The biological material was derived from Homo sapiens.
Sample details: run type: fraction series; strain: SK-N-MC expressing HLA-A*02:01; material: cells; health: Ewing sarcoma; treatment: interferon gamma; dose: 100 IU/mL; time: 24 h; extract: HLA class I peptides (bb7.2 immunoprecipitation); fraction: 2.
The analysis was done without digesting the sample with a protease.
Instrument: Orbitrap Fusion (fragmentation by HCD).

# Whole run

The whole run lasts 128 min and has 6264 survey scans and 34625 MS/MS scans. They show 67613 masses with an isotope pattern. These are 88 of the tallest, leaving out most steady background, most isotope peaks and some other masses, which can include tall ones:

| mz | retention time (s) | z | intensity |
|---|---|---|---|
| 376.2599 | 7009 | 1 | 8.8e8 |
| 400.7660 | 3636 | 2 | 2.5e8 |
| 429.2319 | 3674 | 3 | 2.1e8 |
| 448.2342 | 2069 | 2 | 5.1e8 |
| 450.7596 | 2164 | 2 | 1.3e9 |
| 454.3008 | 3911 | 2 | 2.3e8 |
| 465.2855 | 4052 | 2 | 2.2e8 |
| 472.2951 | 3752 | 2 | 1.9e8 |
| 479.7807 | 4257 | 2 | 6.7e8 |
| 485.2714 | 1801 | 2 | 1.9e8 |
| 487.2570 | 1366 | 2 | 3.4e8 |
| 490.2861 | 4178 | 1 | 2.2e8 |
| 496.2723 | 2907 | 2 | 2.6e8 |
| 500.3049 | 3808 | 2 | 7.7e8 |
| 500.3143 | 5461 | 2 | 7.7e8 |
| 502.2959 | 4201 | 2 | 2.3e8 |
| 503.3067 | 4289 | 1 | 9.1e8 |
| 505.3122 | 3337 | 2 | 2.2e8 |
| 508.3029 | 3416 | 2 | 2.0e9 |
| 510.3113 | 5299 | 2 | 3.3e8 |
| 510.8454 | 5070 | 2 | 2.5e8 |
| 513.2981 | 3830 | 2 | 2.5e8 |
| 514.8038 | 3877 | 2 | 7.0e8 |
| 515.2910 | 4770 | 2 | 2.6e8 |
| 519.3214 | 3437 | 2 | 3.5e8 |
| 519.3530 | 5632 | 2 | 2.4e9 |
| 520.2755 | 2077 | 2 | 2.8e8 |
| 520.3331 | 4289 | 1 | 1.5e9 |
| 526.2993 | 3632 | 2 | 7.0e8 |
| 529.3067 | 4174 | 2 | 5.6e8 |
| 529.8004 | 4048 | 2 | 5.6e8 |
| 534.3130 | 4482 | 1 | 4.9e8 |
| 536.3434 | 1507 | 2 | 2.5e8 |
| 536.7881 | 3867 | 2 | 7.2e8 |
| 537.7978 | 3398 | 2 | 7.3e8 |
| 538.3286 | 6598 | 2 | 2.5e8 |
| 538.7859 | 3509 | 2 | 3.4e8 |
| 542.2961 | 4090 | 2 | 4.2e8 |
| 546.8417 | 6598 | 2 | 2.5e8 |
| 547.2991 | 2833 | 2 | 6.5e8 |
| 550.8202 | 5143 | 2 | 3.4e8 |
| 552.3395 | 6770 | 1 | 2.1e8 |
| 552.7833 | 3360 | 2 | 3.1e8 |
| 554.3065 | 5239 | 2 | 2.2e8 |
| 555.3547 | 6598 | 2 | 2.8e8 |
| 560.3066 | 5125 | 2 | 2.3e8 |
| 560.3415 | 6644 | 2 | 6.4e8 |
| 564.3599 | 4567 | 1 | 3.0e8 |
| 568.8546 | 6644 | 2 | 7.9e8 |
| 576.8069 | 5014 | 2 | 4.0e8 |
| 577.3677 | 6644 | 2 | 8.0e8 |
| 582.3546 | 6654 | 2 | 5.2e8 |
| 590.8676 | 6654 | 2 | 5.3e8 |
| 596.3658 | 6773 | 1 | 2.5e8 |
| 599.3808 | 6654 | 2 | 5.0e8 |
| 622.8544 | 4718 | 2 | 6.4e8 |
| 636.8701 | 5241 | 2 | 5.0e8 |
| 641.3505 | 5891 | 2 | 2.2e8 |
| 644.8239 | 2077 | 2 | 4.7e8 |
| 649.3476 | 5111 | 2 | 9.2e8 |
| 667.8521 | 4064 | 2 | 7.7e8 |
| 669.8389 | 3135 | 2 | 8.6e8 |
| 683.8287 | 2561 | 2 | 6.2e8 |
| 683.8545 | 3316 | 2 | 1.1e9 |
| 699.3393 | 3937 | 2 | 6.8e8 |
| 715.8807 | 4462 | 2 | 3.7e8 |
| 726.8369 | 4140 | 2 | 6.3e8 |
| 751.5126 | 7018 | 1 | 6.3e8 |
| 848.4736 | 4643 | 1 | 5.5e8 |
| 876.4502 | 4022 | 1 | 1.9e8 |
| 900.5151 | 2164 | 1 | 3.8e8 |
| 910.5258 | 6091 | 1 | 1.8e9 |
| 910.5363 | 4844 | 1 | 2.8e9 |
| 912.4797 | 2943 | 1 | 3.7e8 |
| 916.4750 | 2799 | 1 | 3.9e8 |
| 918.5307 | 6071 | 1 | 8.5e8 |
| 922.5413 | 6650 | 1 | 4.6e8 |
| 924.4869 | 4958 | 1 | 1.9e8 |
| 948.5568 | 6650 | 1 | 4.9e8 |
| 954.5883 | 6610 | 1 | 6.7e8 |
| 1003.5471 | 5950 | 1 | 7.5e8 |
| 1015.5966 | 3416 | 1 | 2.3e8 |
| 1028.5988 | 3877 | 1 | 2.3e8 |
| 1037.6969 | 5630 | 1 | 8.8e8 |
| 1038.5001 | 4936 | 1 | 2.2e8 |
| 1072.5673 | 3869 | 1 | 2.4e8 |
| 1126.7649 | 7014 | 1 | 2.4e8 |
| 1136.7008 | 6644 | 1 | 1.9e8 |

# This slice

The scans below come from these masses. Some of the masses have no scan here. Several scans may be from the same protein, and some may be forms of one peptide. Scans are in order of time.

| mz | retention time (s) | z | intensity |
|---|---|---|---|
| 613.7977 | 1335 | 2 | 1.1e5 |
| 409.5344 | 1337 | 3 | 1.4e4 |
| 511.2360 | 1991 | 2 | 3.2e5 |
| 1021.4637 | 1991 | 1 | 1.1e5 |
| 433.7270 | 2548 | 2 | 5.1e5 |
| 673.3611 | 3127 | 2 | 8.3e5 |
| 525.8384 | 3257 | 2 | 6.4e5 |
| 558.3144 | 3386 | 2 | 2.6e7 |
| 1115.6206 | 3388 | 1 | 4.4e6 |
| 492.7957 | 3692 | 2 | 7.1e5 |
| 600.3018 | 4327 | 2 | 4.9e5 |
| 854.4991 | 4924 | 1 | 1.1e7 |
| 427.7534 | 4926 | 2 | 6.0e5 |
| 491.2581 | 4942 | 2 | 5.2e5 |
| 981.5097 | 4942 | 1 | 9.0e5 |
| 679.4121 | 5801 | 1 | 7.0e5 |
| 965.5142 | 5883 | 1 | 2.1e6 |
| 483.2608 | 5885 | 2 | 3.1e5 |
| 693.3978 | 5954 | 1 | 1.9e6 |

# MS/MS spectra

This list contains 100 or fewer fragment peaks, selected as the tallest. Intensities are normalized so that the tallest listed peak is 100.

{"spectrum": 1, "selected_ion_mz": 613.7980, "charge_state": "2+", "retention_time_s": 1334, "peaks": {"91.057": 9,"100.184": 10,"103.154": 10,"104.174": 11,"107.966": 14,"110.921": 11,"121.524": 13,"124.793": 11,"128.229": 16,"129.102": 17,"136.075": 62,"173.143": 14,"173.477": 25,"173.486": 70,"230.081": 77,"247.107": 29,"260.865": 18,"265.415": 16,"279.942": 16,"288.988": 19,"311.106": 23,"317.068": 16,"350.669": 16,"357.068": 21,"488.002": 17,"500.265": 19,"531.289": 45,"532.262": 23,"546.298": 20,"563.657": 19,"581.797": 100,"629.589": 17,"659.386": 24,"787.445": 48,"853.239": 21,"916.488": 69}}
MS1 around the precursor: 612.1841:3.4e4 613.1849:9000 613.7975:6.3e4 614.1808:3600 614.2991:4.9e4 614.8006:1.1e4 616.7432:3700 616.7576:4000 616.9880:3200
Suggested sequence: YM(ox)EQKNERL, secure
Marked peaks: 136.08 is immonium Y; 247.11 is b2-CH4SO; 311.11 is b2; 500.27 is y8-CH4SO^2; 531.29 is y4; 532.26 is y8^2; 581.80 is p-CH4SO^2; 659.39 is y5; 787.45 is y6; 916.49 is y7

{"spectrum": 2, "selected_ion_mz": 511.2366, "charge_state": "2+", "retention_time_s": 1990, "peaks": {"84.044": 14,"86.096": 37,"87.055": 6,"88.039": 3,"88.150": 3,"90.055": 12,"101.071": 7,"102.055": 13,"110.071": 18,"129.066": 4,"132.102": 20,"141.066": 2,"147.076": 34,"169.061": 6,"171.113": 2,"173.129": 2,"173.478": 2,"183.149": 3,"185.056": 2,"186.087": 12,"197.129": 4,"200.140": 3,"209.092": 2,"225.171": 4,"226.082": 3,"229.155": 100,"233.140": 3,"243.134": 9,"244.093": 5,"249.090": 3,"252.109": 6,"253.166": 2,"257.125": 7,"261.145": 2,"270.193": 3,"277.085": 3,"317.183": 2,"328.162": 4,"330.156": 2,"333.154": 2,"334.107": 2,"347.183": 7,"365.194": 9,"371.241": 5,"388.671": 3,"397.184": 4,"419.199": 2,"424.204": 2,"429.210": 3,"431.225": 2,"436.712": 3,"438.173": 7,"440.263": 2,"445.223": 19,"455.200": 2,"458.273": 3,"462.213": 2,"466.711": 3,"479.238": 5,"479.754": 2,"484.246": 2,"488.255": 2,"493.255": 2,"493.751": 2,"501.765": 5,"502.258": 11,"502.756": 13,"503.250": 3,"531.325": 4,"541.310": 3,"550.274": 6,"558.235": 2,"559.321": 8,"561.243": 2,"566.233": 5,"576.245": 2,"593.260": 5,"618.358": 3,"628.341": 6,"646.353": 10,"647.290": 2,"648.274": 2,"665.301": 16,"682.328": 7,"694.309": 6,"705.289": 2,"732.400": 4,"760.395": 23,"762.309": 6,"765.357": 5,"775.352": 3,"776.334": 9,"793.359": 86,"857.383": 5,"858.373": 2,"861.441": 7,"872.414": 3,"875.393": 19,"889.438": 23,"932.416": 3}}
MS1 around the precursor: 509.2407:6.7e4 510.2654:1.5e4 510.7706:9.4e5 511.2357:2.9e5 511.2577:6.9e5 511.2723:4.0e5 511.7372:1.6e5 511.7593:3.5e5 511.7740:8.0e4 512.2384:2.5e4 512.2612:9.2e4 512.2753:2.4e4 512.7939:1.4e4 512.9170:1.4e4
Suggested sequence: GQAATM(ox)EGIGA, secure
Marked peaks: 84.04 is immonium E-H2O; 86.10 is immonium L/I; 90.06 is y1; 101.07 is immonium Q; 102.06 is immonium E; 129.07 is y2-H2O; 147.08 is y2; 169.06 is b2-NH3; 186.09 is b2; 257.13 is b3; 317.18 is y4; 328.16 is b4; 334.11 is internal-M(ox)EG; 429.21 is b5; 479.24 is p-CH4SO^2; 558.24 is b6-H2O; 576.25 is b6; 593.26 is y6; 694.31 is y7; 705.29 is b7; 762.31 is b8; 857.38 is b9-H2O; 858.37 is b9-NH3; 875.39 is b9; 932.42 is b10
Looks chimeric with: RLTSTSNEL, charge 2, m/z 510.77; its peaks: 132.10 is y1; 261.15 is y2; 270.19 is b2; 371.24 is b3; 458.27 is b4; 559.32 is b5; 646.35 is b6; 760.40 is b7; 889.44 is b8

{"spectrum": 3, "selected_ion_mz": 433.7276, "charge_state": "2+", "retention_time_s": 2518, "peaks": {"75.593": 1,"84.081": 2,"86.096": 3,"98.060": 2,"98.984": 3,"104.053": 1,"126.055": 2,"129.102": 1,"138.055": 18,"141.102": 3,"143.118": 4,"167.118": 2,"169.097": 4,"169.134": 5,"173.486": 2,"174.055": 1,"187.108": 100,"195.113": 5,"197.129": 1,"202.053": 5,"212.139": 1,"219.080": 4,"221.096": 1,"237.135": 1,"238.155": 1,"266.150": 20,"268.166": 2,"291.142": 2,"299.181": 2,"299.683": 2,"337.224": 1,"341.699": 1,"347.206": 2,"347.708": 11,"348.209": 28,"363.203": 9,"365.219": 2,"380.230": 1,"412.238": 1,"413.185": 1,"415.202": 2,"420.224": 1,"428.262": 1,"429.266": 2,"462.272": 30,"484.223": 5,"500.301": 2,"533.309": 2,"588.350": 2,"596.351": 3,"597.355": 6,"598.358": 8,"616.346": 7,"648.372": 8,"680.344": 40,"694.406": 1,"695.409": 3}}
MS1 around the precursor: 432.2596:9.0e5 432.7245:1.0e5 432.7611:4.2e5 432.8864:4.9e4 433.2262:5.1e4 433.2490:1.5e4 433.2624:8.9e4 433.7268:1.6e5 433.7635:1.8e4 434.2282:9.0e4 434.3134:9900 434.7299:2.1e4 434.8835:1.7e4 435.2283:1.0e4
Suggested sequence: AM(ox)PPAPVPA, probable
Marked peaks: 104.05 is immonium M; 167.12 is internal-PP-CO; 169.10 is y2-H2O; 169.13 is internal-PV-CO; 187.11 is y2; 195.11 is internal-PP; 197.13 is internal-PV; 219.08 is b2; 266.15 is internal-PPA; 268.17 is y3-H2O; 363.20 is internal-PPAP; 365.22 is y4-H2O; 413.19 is b4; 420.22 is b5-CH4SO; 462.27 is internal-PPAPV; 484.22 is b5; 616.35 is b7-CH4SO; 648.37 is y7; 680.34 is b7

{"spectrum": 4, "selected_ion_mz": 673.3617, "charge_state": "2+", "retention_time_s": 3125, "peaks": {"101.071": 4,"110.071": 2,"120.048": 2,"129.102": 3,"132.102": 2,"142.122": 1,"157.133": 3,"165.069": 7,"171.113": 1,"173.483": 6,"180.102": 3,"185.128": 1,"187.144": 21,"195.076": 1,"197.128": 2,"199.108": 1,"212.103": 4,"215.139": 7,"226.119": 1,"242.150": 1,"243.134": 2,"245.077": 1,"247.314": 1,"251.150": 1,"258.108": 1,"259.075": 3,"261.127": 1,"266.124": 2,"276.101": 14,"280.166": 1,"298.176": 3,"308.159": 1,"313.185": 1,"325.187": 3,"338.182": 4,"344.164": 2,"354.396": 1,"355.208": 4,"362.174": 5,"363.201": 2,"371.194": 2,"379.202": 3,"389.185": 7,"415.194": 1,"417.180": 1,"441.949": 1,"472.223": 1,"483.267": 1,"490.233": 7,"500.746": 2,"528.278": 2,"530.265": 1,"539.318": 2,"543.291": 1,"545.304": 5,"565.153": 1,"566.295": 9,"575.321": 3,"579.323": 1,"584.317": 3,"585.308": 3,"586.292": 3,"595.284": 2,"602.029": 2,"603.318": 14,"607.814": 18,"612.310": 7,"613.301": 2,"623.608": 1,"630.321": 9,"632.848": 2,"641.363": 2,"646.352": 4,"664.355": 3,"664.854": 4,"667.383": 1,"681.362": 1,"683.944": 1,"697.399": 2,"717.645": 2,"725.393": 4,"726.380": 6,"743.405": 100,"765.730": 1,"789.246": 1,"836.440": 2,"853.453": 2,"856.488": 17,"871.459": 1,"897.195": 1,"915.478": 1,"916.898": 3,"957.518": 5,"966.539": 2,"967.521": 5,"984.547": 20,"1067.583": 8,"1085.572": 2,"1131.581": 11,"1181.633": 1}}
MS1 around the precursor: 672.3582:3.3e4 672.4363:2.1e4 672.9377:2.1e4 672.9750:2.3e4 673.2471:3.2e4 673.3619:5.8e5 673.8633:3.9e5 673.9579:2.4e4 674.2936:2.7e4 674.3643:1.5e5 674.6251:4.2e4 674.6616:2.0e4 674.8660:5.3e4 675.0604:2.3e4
Suggested sequence: TLM(ox)QLPTRQEI, secure
Marked peaks: 101.07 is immonium Q; 132.10 is y1; 171.11 is internal-PT-CO; 187.14 is a2; 197.13 is b2-H2O; 199.11 is internal-PT; 215.14 is b2; 242.15 is internal-QL; 243.13 is y2-H2O; 258.11 is internal-QE; 261.13 is internal-LM(ox); 276.10 is internal-M(ox)Q; 298.18 is b3-CH4SO; 344.16 is b3-H2O; 355.21 is internal-PTR; 362.17 is b3; 363.20 is y6-H2O^2; 371.19 is y3-H2O; 389.19 is internal-LM(ox)Q; 472.22 is b4-H2O; 483.27 is internal-PTRQ; 490.23 is b4; 528.28 is y4-NH3; 539.32 is b5-CH4SO; 543.29 is b9^2; 545.30 is y4; 566.30 is y9^2; 575.32 is a5; 585.31 is b5-H2O; 586.29 is b5-NH3; 603.32 is b5; 607.81 is b10^2; 612.31 is internal-PTRQE; 641.36 is p-CH4SO^2; 646.35 is y5; 664.36 is p-H2O^2; 664.85 is p-NH3^2; 725.39 is y6-H2O; 726.38 is y6-NH3; 743.41 is y6; 856.49 is y7; 957.52 is b8; 966.54 is y8-H2O; 967.52 is y8-NH3; 984.55 is y8; 1067.58 is y9-CH4SO; 1085.57 is b9; 1131.58 is y9

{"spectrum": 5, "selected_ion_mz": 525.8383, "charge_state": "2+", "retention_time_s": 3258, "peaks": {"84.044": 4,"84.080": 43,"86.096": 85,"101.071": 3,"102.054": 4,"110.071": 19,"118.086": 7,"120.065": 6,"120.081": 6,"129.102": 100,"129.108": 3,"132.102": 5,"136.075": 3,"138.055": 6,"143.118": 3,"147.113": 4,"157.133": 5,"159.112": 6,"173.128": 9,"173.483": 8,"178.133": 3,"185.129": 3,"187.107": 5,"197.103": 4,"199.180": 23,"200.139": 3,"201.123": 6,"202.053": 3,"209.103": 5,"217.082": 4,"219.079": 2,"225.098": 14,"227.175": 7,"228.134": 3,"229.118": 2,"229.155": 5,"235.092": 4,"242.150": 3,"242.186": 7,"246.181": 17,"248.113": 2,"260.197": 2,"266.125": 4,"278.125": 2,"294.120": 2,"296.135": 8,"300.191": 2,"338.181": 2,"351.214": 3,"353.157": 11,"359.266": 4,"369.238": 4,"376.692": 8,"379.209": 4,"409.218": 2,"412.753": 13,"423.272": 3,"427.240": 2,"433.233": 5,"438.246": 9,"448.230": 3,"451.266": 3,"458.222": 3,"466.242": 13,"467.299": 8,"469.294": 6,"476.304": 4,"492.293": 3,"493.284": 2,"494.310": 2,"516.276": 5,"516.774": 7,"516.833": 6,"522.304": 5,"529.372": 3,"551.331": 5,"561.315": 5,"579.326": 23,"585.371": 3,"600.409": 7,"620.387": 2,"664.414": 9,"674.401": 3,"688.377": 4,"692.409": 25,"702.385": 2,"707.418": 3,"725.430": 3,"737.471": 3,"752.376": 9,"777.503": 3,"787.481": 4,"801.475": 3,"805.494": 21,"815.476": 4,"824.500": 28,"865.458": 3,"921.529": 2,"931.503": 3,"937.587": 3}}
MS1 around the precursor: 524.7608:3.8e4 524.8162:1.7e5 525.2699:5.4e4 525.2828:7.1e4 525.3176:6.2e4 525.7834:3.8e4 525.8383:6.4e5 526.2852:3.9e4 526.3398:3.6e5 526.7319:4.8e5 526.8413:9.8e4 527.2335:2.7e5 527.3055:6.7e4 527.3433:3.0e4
Suggested sequence: LLSHAGILKV, secure
Marked peaks: 84.08 is immonium K-NH3; 86.10 is immonium L/I; 110.07 is immonium H; 118.09 is y1; 173.13 is internal-LS-CO; 197.10 is internal-SH-CO; 199.18 is a2; 201.12 is internal-LS; 209.10 is internal-HA; 225.10 is internal-SH; 227.18 is b2; 229.16 is y2-NH3; 242.15 is internal-AGI; 242.19 is internal-LK; 246.18 is y2; 266.13 is internal-HAG; 278.13 is internal-SHA-H2O; 296.14 is internal-SHA; 338.18 is internal-LSH; 353.16 is internal-SHAG; 359.27 is y3; 369.24 is y7^2; 379.21 is internal-HAGI; 409.22 is internal-LSHA; 412.75 is y8^2; 423.27 is a4; 451.27 is b4; 467.30 is b9^2; 469.29 is y9^2; 494.31 is a5; 516.83 is p-H2O^2; 522.30 is b5; 529.37 is y5; 551.33 is a6; 561.32 is b6-H2O; 579.33 is b6; 600.41 is y6; 664.41 is a7; 674.40 is b7-H2O; 692.41 is b7; 737.47 is y7; 777.50 is a8; 787.48 is b8-H2O; 805.49 is b8; 824.50 is y8; 937.59 is y9

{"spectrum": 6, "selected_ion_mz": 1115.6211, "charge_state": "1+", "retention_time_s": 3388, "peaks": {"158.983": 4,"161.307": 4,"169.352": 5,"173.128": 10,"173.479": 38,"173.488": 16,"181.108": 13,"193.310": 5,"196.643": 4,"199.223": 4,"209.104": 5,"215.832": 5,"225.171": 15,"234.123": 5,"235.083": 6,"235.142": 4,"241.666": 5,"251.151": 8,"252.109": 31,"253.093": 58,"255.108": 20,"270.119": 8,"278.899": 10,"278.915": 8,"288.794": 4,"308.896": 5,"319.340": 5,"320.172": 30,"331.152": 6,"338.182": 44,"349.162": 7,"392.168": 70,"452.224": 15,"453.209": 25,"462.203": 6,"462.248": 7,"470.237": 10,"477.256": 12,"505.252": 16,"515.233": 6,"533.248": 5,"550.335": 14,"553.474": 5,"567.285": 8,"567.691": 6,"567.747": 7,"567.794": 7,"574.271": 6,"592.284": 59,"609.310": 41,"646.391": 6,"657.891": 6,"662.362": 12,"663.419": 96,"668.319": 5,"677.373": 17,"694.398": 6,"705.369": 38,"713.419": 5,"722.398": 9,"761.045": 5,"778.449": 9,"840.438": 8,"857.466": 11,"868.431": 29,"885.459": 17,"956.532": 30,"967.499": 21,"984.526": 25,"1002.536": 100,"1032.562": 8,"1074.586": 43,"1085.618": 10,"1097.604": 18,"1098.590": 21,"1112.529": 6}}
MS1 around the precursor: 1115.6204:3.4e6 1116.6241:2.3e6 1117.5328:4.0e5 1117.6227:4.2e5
Suggested sequence: SLHDRIYVI, secure
Marked peaks: 173.13 is a2; 338.18 is b3; 453.21 is b4; 592.28 is b5-NH3; 609.31 is b5; 646.39 is y5-NH3; 663.42 is y5; 694.40 is a6; 705.37 is b6-NH3; 722.40 is b6; 778.45 is y6; 857.47 is a7; 868.43 is b7-NH3; 885.46 is b7; 956.53 is a8; 967.50 is b8-NH3; 984.53 is b8; 1097.60 is p-H2O; 1098.59 is p-NH3

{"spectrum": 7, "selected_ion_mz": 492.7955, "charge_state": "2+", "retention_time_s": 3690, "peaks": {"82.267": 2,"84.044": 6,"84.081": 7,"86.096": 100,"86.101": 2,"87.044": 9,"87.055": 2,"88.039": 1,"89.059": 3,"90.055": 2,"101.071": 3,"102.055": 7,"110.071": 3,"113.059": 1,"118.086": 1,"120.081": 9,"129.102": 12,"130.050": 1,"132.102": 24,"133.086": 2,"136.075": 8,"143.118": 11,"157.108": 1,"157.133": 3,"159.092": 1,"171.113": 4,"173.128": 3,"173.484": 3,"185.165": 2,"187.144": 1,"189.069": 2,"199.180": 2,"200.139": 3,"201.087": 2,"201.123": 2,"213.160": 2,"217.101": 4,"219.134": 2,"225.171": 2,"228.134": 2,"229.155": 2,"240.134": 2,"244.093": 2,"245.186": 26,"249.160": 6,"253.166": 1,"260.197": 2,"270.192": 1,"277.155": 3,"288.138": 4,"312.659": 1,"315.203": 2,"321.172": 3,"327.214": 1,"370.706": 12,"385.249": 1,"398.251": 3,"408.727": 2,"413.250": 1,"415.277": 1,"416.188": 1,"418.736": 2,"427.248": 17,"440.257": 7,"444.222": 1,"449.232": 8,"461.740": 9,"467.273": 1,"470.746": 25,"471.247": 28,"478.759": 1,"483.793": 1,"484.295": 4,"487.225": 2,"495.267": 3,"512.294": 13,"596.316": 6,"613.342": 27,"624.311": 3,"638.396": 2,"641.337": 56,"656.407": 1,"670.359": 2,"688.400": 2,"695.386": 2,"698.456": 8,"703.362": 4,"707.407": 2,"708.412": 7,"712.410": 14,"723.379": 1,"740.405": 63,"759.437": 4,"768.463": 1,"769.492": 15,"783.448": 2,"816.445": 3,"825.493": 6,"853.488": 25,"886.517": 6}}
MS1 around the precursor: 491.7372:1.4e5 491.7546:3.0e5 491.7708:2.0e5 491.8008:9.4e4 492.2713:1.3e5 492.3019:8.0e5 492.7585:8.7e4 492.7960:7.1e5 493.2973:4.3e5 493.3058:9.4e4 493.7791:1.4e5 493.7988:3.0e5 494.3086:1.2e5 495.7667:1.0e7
Suggested sequence: RLGANEVLL, secure
Marked peaks: 84.04 is immonium E-H2O; 86.10 is immonium L/I; 87.06 is immonium N; 102.06 is immonium E; 132.10 is y1; 143.12 is internal-LG-CO; 171.11 is internal-LG; 185.17 is internal-VL-CO; 213.16 is internal-VL; 244.09 is internal-NE; 245.19 is y2; 253.17 is b2-NH3; 270.19 is b2; 312.66 is b6-NH3^2; 321.17 is b6^2; 327.21 is b3; 370.71 is b7^2; 398.25 is b4; 418.74 is b8-NH3^2; 427.25 is b8^2; 483.79 is p-H2O^2; 484.30 is a5; 495.27 is b5-NH3; 512.29 is b5; 613.34 is a6; 624.31 is b6-NH3; 641.34 is b6; 712.41 is a7; 723.38 is b7-NH3; 740.41 is b7; 825.49 is a8; 853.49 is b8

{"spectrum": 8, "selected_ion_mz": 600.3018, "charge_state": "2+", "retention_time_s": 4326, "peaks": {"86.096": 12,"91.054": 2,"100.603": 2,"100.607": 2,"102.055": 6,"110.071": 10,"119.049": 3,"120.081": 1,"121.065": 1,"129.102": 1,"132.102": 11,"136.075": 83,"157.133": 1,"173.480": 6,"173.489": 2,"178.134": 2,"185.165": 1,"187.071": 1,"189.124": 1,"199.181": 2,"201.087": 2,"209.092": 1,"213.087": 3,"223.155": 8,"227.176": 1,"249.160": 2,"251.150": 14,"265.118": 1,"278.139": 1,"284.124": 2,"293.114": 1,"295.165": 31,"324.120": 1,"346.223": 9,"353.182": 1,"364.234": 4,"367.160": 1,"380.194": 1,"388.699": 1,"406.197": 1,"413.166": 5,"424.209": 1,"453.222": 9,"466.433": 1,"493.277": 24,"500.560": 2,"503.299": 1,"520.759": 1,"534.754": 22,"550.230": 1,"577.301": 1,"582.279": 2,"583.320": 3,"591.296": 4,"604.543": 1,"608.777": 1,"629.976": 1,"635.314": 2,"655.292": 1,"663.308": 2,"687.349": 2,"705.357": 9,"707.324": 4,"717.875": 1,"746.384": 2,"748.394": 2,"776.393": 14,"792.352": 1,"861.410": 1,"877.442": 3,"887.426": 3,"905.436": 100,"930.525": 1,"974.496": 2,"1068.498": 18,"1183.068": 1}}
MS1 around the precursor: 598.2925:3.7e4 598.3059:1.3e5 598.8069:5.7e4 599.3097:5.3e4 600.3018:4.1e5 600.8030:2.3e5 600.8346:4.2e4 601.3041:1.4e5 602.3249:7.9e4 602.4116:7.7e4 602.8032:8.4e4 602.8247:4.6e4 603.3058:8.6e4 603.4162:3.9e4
Suggested sequence: HLLEPDAEYL, secure
Marked peaks: 86.10 is immonium L/I; 102.06 is immonium E; 110.07 is immonium H; 132.10 is y1; 136.08 is immonium Y; 187.07 is internal-DA; 199.18 is internal-LL-CO; 201.09 is internal-AE; 213.09 is internal-PD; 223.16 is a2; 227.18 is internal-LL; 251.15 is b2; 265.12 is internal-EY-CO; 284.12 is internal-PDA; 293.11 is internal-EY; 295.17 is y2; 346.22 is b3-H2O; 353.18 is b6^2; 364.23 is b3; 388.70 is b7^2; 406.20 is y3-H2O; 413.17 is internal-EPDA; 424.21 is y3; 453.22 is b8^2; 493.28 is b4; 534.75 is b9^2; 591.30 is p-H2O^2; 687.35 is b6-H2O; 705.36 is b6; 707.32 is y6; 748.39 is a7; 776.39 is b7; 877.44 is a8; 887.43 is b8-H2O; 905.44 is b8; 1068.50 is b9

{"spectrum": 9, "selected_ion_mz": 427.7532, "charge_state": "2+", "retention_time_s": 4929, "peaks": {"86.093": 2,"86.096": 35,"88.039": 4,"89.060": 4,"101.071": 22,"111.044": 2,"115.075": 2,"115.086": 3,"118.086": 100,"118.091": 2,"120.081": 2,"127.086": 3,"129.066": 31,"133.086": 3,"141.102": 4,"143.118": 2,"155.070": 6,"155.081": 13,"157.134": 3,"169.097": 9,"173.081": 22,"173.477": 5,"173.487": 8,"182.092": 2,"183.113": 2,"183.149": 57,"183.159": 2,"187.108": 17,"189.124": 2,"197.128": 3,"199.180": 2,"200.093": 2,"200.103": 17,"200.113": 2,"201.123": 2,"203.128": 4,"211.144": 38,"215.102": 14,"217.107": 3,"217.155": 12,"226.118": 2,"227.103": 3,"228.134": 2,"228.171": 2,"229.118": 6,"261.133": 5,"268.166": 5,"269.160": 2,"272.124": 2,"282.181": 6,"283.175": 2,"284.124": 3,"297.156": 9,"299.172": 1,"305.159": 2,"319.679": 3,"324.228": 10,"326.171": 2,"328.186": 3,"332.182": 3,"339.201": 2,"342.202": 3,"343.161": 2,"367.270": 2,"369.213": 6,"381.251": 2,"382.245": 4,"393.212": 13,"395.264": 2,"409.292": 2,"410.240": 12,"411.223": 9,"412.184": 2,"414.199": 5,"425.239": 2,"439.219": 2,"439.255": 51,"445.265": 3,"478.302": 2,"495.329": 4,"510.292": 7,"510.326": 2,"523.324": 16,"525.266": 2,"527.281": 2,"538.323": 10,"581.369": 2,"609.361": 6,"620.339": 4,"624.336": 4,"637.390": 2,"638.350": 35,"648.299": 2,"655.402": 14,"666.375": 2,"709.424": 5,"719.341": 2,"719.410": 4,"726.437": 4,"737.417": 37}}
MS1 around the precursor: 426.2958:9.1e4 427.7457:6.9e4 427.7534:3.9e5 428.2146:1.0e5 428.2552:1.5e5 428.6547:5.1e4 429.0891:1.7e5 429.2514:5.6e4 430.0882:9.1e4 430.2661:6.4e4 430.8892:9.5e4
Suggested sequence: GAAPIIDVV, secure
Marked peaks: 86.10 is immonium L/I; 88.04 is immonium D; 101.07 is a2; 118.09 is y1; 129.07 is b2; 141.10 is internal-AP-CO; 169.10 is internal-AP; 182.09 is b3-H2O; 183.15 is internal-PI-CO; 187.11 is internal-DV-CO; 200.10 is b3; 201.12 is internal-ID-CO; 211.14 is internal-PI; 215.10 is internal-DV; 217.16 is y2; 229.12 is internal-ID; 269.16 is a4; 282.18 is internal-API; 297.16 is b4; 324.23 is internal-PII; 328.19 is internal-IDV; 332.18 is y3; 342.20 is internal-IID; 382.25 is a5; 395.26 is internal-APII; 410.24 is b5; 439.26 is internal-PIID; 445.27 is y4; 495.33 is a6; 523.32 is b6; 538.32 is internal-PIIDV; 620.34 is b7-H2O; 637.39 is y6-H2O; 638.35 is b7; 655.40 is y6; 709.42 is a8; 719.41 is b8-H2O; 726.44 is y7; 737.42 is b8

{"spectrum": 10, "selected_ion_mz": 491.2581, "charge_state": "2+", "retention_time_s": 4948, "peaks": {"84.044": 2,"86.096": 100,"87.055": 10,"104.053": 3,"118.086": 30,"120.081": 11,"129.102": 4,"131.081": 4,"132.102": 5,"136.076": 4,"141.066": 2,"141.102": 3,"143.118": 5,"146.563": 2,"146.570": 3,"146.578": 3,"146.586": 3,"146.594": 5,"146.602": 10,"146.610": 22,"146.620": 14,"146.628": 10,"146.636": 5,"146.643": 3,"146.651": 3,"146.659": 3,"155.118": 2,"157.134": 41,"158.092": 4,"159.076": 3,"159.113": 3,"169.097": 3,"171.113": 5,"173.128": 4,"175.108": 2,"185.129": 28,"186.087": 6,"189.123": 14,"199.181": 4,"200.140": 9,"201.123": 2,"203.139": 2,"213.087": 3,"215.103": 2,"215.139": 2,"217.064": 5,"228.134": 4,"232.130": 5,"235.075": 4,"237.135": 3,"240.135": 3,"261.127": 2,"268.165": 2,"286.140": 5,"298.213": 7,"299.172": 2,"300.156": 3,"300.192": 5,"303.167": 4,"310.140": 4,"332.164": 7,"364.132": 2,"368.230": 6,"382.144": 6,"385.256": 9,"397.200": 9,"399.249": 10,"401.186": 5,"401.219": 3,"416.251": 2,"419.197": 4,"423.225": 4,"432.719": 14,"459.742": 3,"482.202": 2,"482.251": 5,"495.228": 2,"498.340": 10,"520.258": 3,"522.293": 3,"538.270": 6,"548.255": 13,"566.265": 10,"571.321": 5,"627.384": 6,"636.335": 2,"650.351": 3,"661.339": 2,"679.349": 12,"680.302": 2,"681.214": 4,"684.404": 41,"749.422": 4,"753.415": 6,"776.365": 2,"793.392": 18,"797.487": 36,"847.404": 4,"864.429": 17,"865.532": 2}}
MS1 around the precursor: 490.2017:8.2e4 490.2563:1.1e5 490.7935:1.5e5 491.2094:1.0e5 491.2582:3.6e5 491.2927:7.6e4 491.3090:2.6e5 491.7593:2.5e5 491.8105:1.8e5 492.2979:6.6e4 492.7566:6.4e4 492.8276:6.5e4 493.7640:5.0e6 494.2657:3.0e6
Suggested sequence: AIM(ox)SFINAV, secure
Marked peaks: 86.10 is immonium L/I; 87.06 is immonium N; 104.05 is immonium M; 118.09 is y1; 120.08 is immonium F; 157.13 is a2; 158.09 is internal-NA-CO; 171.11 is y2-H2O; 185.13 is b2; 186.09 is internal-NA; 189.12 is y2; 200.14 is internal-IN-CO; 217.06 is internal-M(ox)S-H2O; 228.13 is internal-IN; 235.08 is internal-M(ox)S; 261.13 is internal-IM(ox); 268.17 is b3-CH4SO; 286.14 is y3-NH3; 299.17 is internal-INA; 303.17 is y3; 332.16 is b3; 364.13 is internal-M(ox)SF-H2O; 382.14 is internal-M(ox)SF; 401.19 is b4-H2O; 416.25 is y4; 419.20 is b4; 482.25 is p-H2O^2; 495.23 is internal-IM(ox)SF; 538.27 is a5; 548.26 is b5-H2O; 566.27 is b5; 650.35 is y6; 661.34 is b6-H2O; 679.35 is b6; 776.37 is b7-NH3; 793.39 is b7; 847.40 is b8-NH3; 864.43 is b8

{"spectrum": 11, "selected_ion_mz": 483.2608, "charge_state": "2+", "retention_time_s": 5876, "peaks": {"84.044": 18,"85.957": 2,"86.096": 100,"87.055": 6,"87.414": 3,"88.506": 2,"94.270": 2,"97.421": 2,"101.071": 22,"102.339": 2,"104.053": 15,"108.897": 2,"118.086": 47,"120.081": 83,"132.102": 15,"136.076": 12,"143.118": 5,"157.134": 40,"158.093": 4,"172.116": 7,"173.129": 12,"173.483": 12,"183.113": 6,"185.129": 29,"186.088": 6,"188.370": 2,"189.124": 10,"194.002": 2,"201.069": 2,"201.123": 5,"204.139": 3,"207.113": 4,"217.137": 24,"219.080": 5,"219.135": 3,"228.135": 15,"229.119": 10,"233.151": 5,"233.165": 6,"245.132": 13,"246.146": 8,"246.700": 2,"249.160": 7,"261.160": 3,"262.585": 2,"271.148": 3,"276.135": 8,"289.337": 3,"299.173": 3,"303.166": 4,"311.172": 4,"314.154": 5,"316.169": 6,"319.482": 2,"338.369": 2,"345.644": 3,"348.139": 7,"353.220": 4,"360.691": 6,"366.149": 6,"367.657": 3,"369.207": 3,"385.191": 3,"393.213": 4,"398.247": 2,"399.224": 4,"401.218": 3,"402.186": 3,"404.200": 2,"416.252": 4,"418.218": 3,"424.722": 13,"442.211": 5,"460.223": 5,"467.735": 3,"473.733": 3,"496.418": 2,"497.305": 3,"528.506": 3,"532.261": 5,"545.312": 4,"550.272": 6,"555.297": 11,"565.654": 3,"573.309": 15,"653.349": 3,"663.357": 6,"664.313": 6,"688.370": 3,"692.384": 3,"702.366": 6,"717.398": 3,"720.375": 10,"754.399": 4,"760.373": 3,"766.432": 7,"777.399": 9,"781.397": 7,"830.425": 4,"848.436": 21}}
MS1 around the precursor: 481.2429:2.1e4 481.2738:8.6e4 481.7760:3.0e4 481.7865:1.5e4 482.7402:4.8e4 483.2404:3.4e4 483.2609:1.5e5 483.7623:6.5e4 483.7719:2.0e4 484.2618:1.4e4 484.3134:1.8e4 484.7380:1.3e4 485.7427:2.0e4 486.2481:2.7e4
Against scan 10, the neutral mass is about 15.99 Da lighter. Recurring here: that scan's b2, y1, y2, y3 and y4. Moved by the same mass: that scan's b3 to 316.17, b5 to 550.27, b6 to 663.36, b7 to 777.40, b8 to 848.44.
Suggested sequence: AIMSFINAV, secure
Marked peaks: 86.10 is immonium L/I; 87.06 is immonium N; 104.05 is immonium M; 118.09 is y1; 120.08 is immonium F; 157.13 is a2; 158.09 is internal-NA-CO; 185.13 is b2; 186.09 is internal-NA; 189.12 is y2; 201.07 is internal-MS-H2O; 217.14 is internal-IM-CO; 219.08 is internal-MS; 228.14 is internal-IN; 233.17 is internal-FI-CO; 245.13 is internal-IM; 261.16 is internal-FI; 299.17 is internal-INA; 303.17 is y3; 316.17 is b3; 348.14 is internal-MSF-H2O; 366.15 is internal-MSF; 385.19 is b4-H2O; 399.22 is y4-NH3; 416.25 is y4; 532.26 is b5-H2O; 550.27 is b5; 663.36 is b6; 760.37 is b7-NH3; 777.40 is b7; 781.40 is y7; 830.43 is b8-H2O; 848.44 is b8

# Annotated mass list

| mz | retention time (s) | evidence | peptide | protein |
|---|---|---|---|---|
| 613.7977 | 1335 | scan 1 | YM(ox)EQKNERL | EIF3B |
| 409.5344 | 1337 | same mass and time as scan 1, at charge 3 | YM(ox)EQKNERL | EIF3B |
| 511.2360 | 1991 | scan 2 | GQAATM(ox)EGIGA | NONO |
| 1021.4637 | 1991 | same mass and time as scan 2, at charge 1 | GQAATM(ox)EGIGA | NONO |
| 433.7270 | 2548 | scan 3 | AM(ox)PPAPVPA | NONO |
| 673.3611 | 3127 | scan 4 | TLM(ox)QLPTRQEI | EIF3B |
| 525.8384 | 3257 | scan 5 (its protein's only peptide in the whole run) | LLSHAGILKV | CDK11A (or a close relative) (rests on one peptide) |
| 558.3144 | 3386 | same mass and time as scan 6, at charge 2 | SLHDRIYVI | KLHL12 |
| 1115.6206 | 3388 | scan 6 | SLHDRIYVI | KLHL12 |
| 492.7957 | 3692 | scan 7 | RLGANEVLL | KLHL12 |
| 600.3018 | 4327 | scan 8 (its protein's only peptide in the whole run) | HLLEPDAEYL | MRPL38 (rests on one peptide) |
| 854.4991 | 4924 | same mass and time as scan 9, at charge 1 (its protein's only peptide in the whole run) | GAAPIIDVV | RPL27A (rests on one peptide) |
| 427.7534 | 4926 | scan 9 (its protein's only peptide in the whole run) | GAAPIIDVV | RPL27A (rests on one peptide) |
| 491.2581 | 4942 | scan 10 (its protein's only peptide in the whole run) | AIM(ox)SFINAV | DAAM2 (or a close relative) (rests on one peptide) |
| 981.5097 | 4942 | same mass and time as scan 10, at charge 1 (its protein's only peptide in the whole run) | AIM(ox)SFINAV | DAAM2 (or a close relative) (rests on one peptide) |
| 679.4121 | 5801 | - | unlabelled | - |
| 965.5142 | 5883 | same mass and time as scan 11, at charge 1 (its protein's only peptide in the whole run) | AIMSFINAV | DAAM2 (or a close relative) (rests on one peptide) |
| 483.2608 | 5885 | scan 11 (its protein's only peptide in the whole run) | AIMSFINAV | DAAM2 (or a close relative) (rests on one peptide) |
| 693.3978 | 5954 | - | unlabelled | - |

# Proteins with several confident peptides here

- Scans 1 and 4: 2 peptides of Eukaryotic translation initiation factor 3 subunit B (EIF3B, P55884). These scans cover residues 494-504 and 768-776 of its 814 residues.
- Scans 2 and 3: 2 peptides of Non-POU domain-containing octamer-binding protein (NONO, Q15233). These scans cover residues 400-408 and 436-446 of its 471 residues.
- Scans 6 and 7: 2 peptides of Kelch-like protein 12 (KLHL12, Q53G59). These scans cover residues 276-284 and 326-334 of its 568 residues.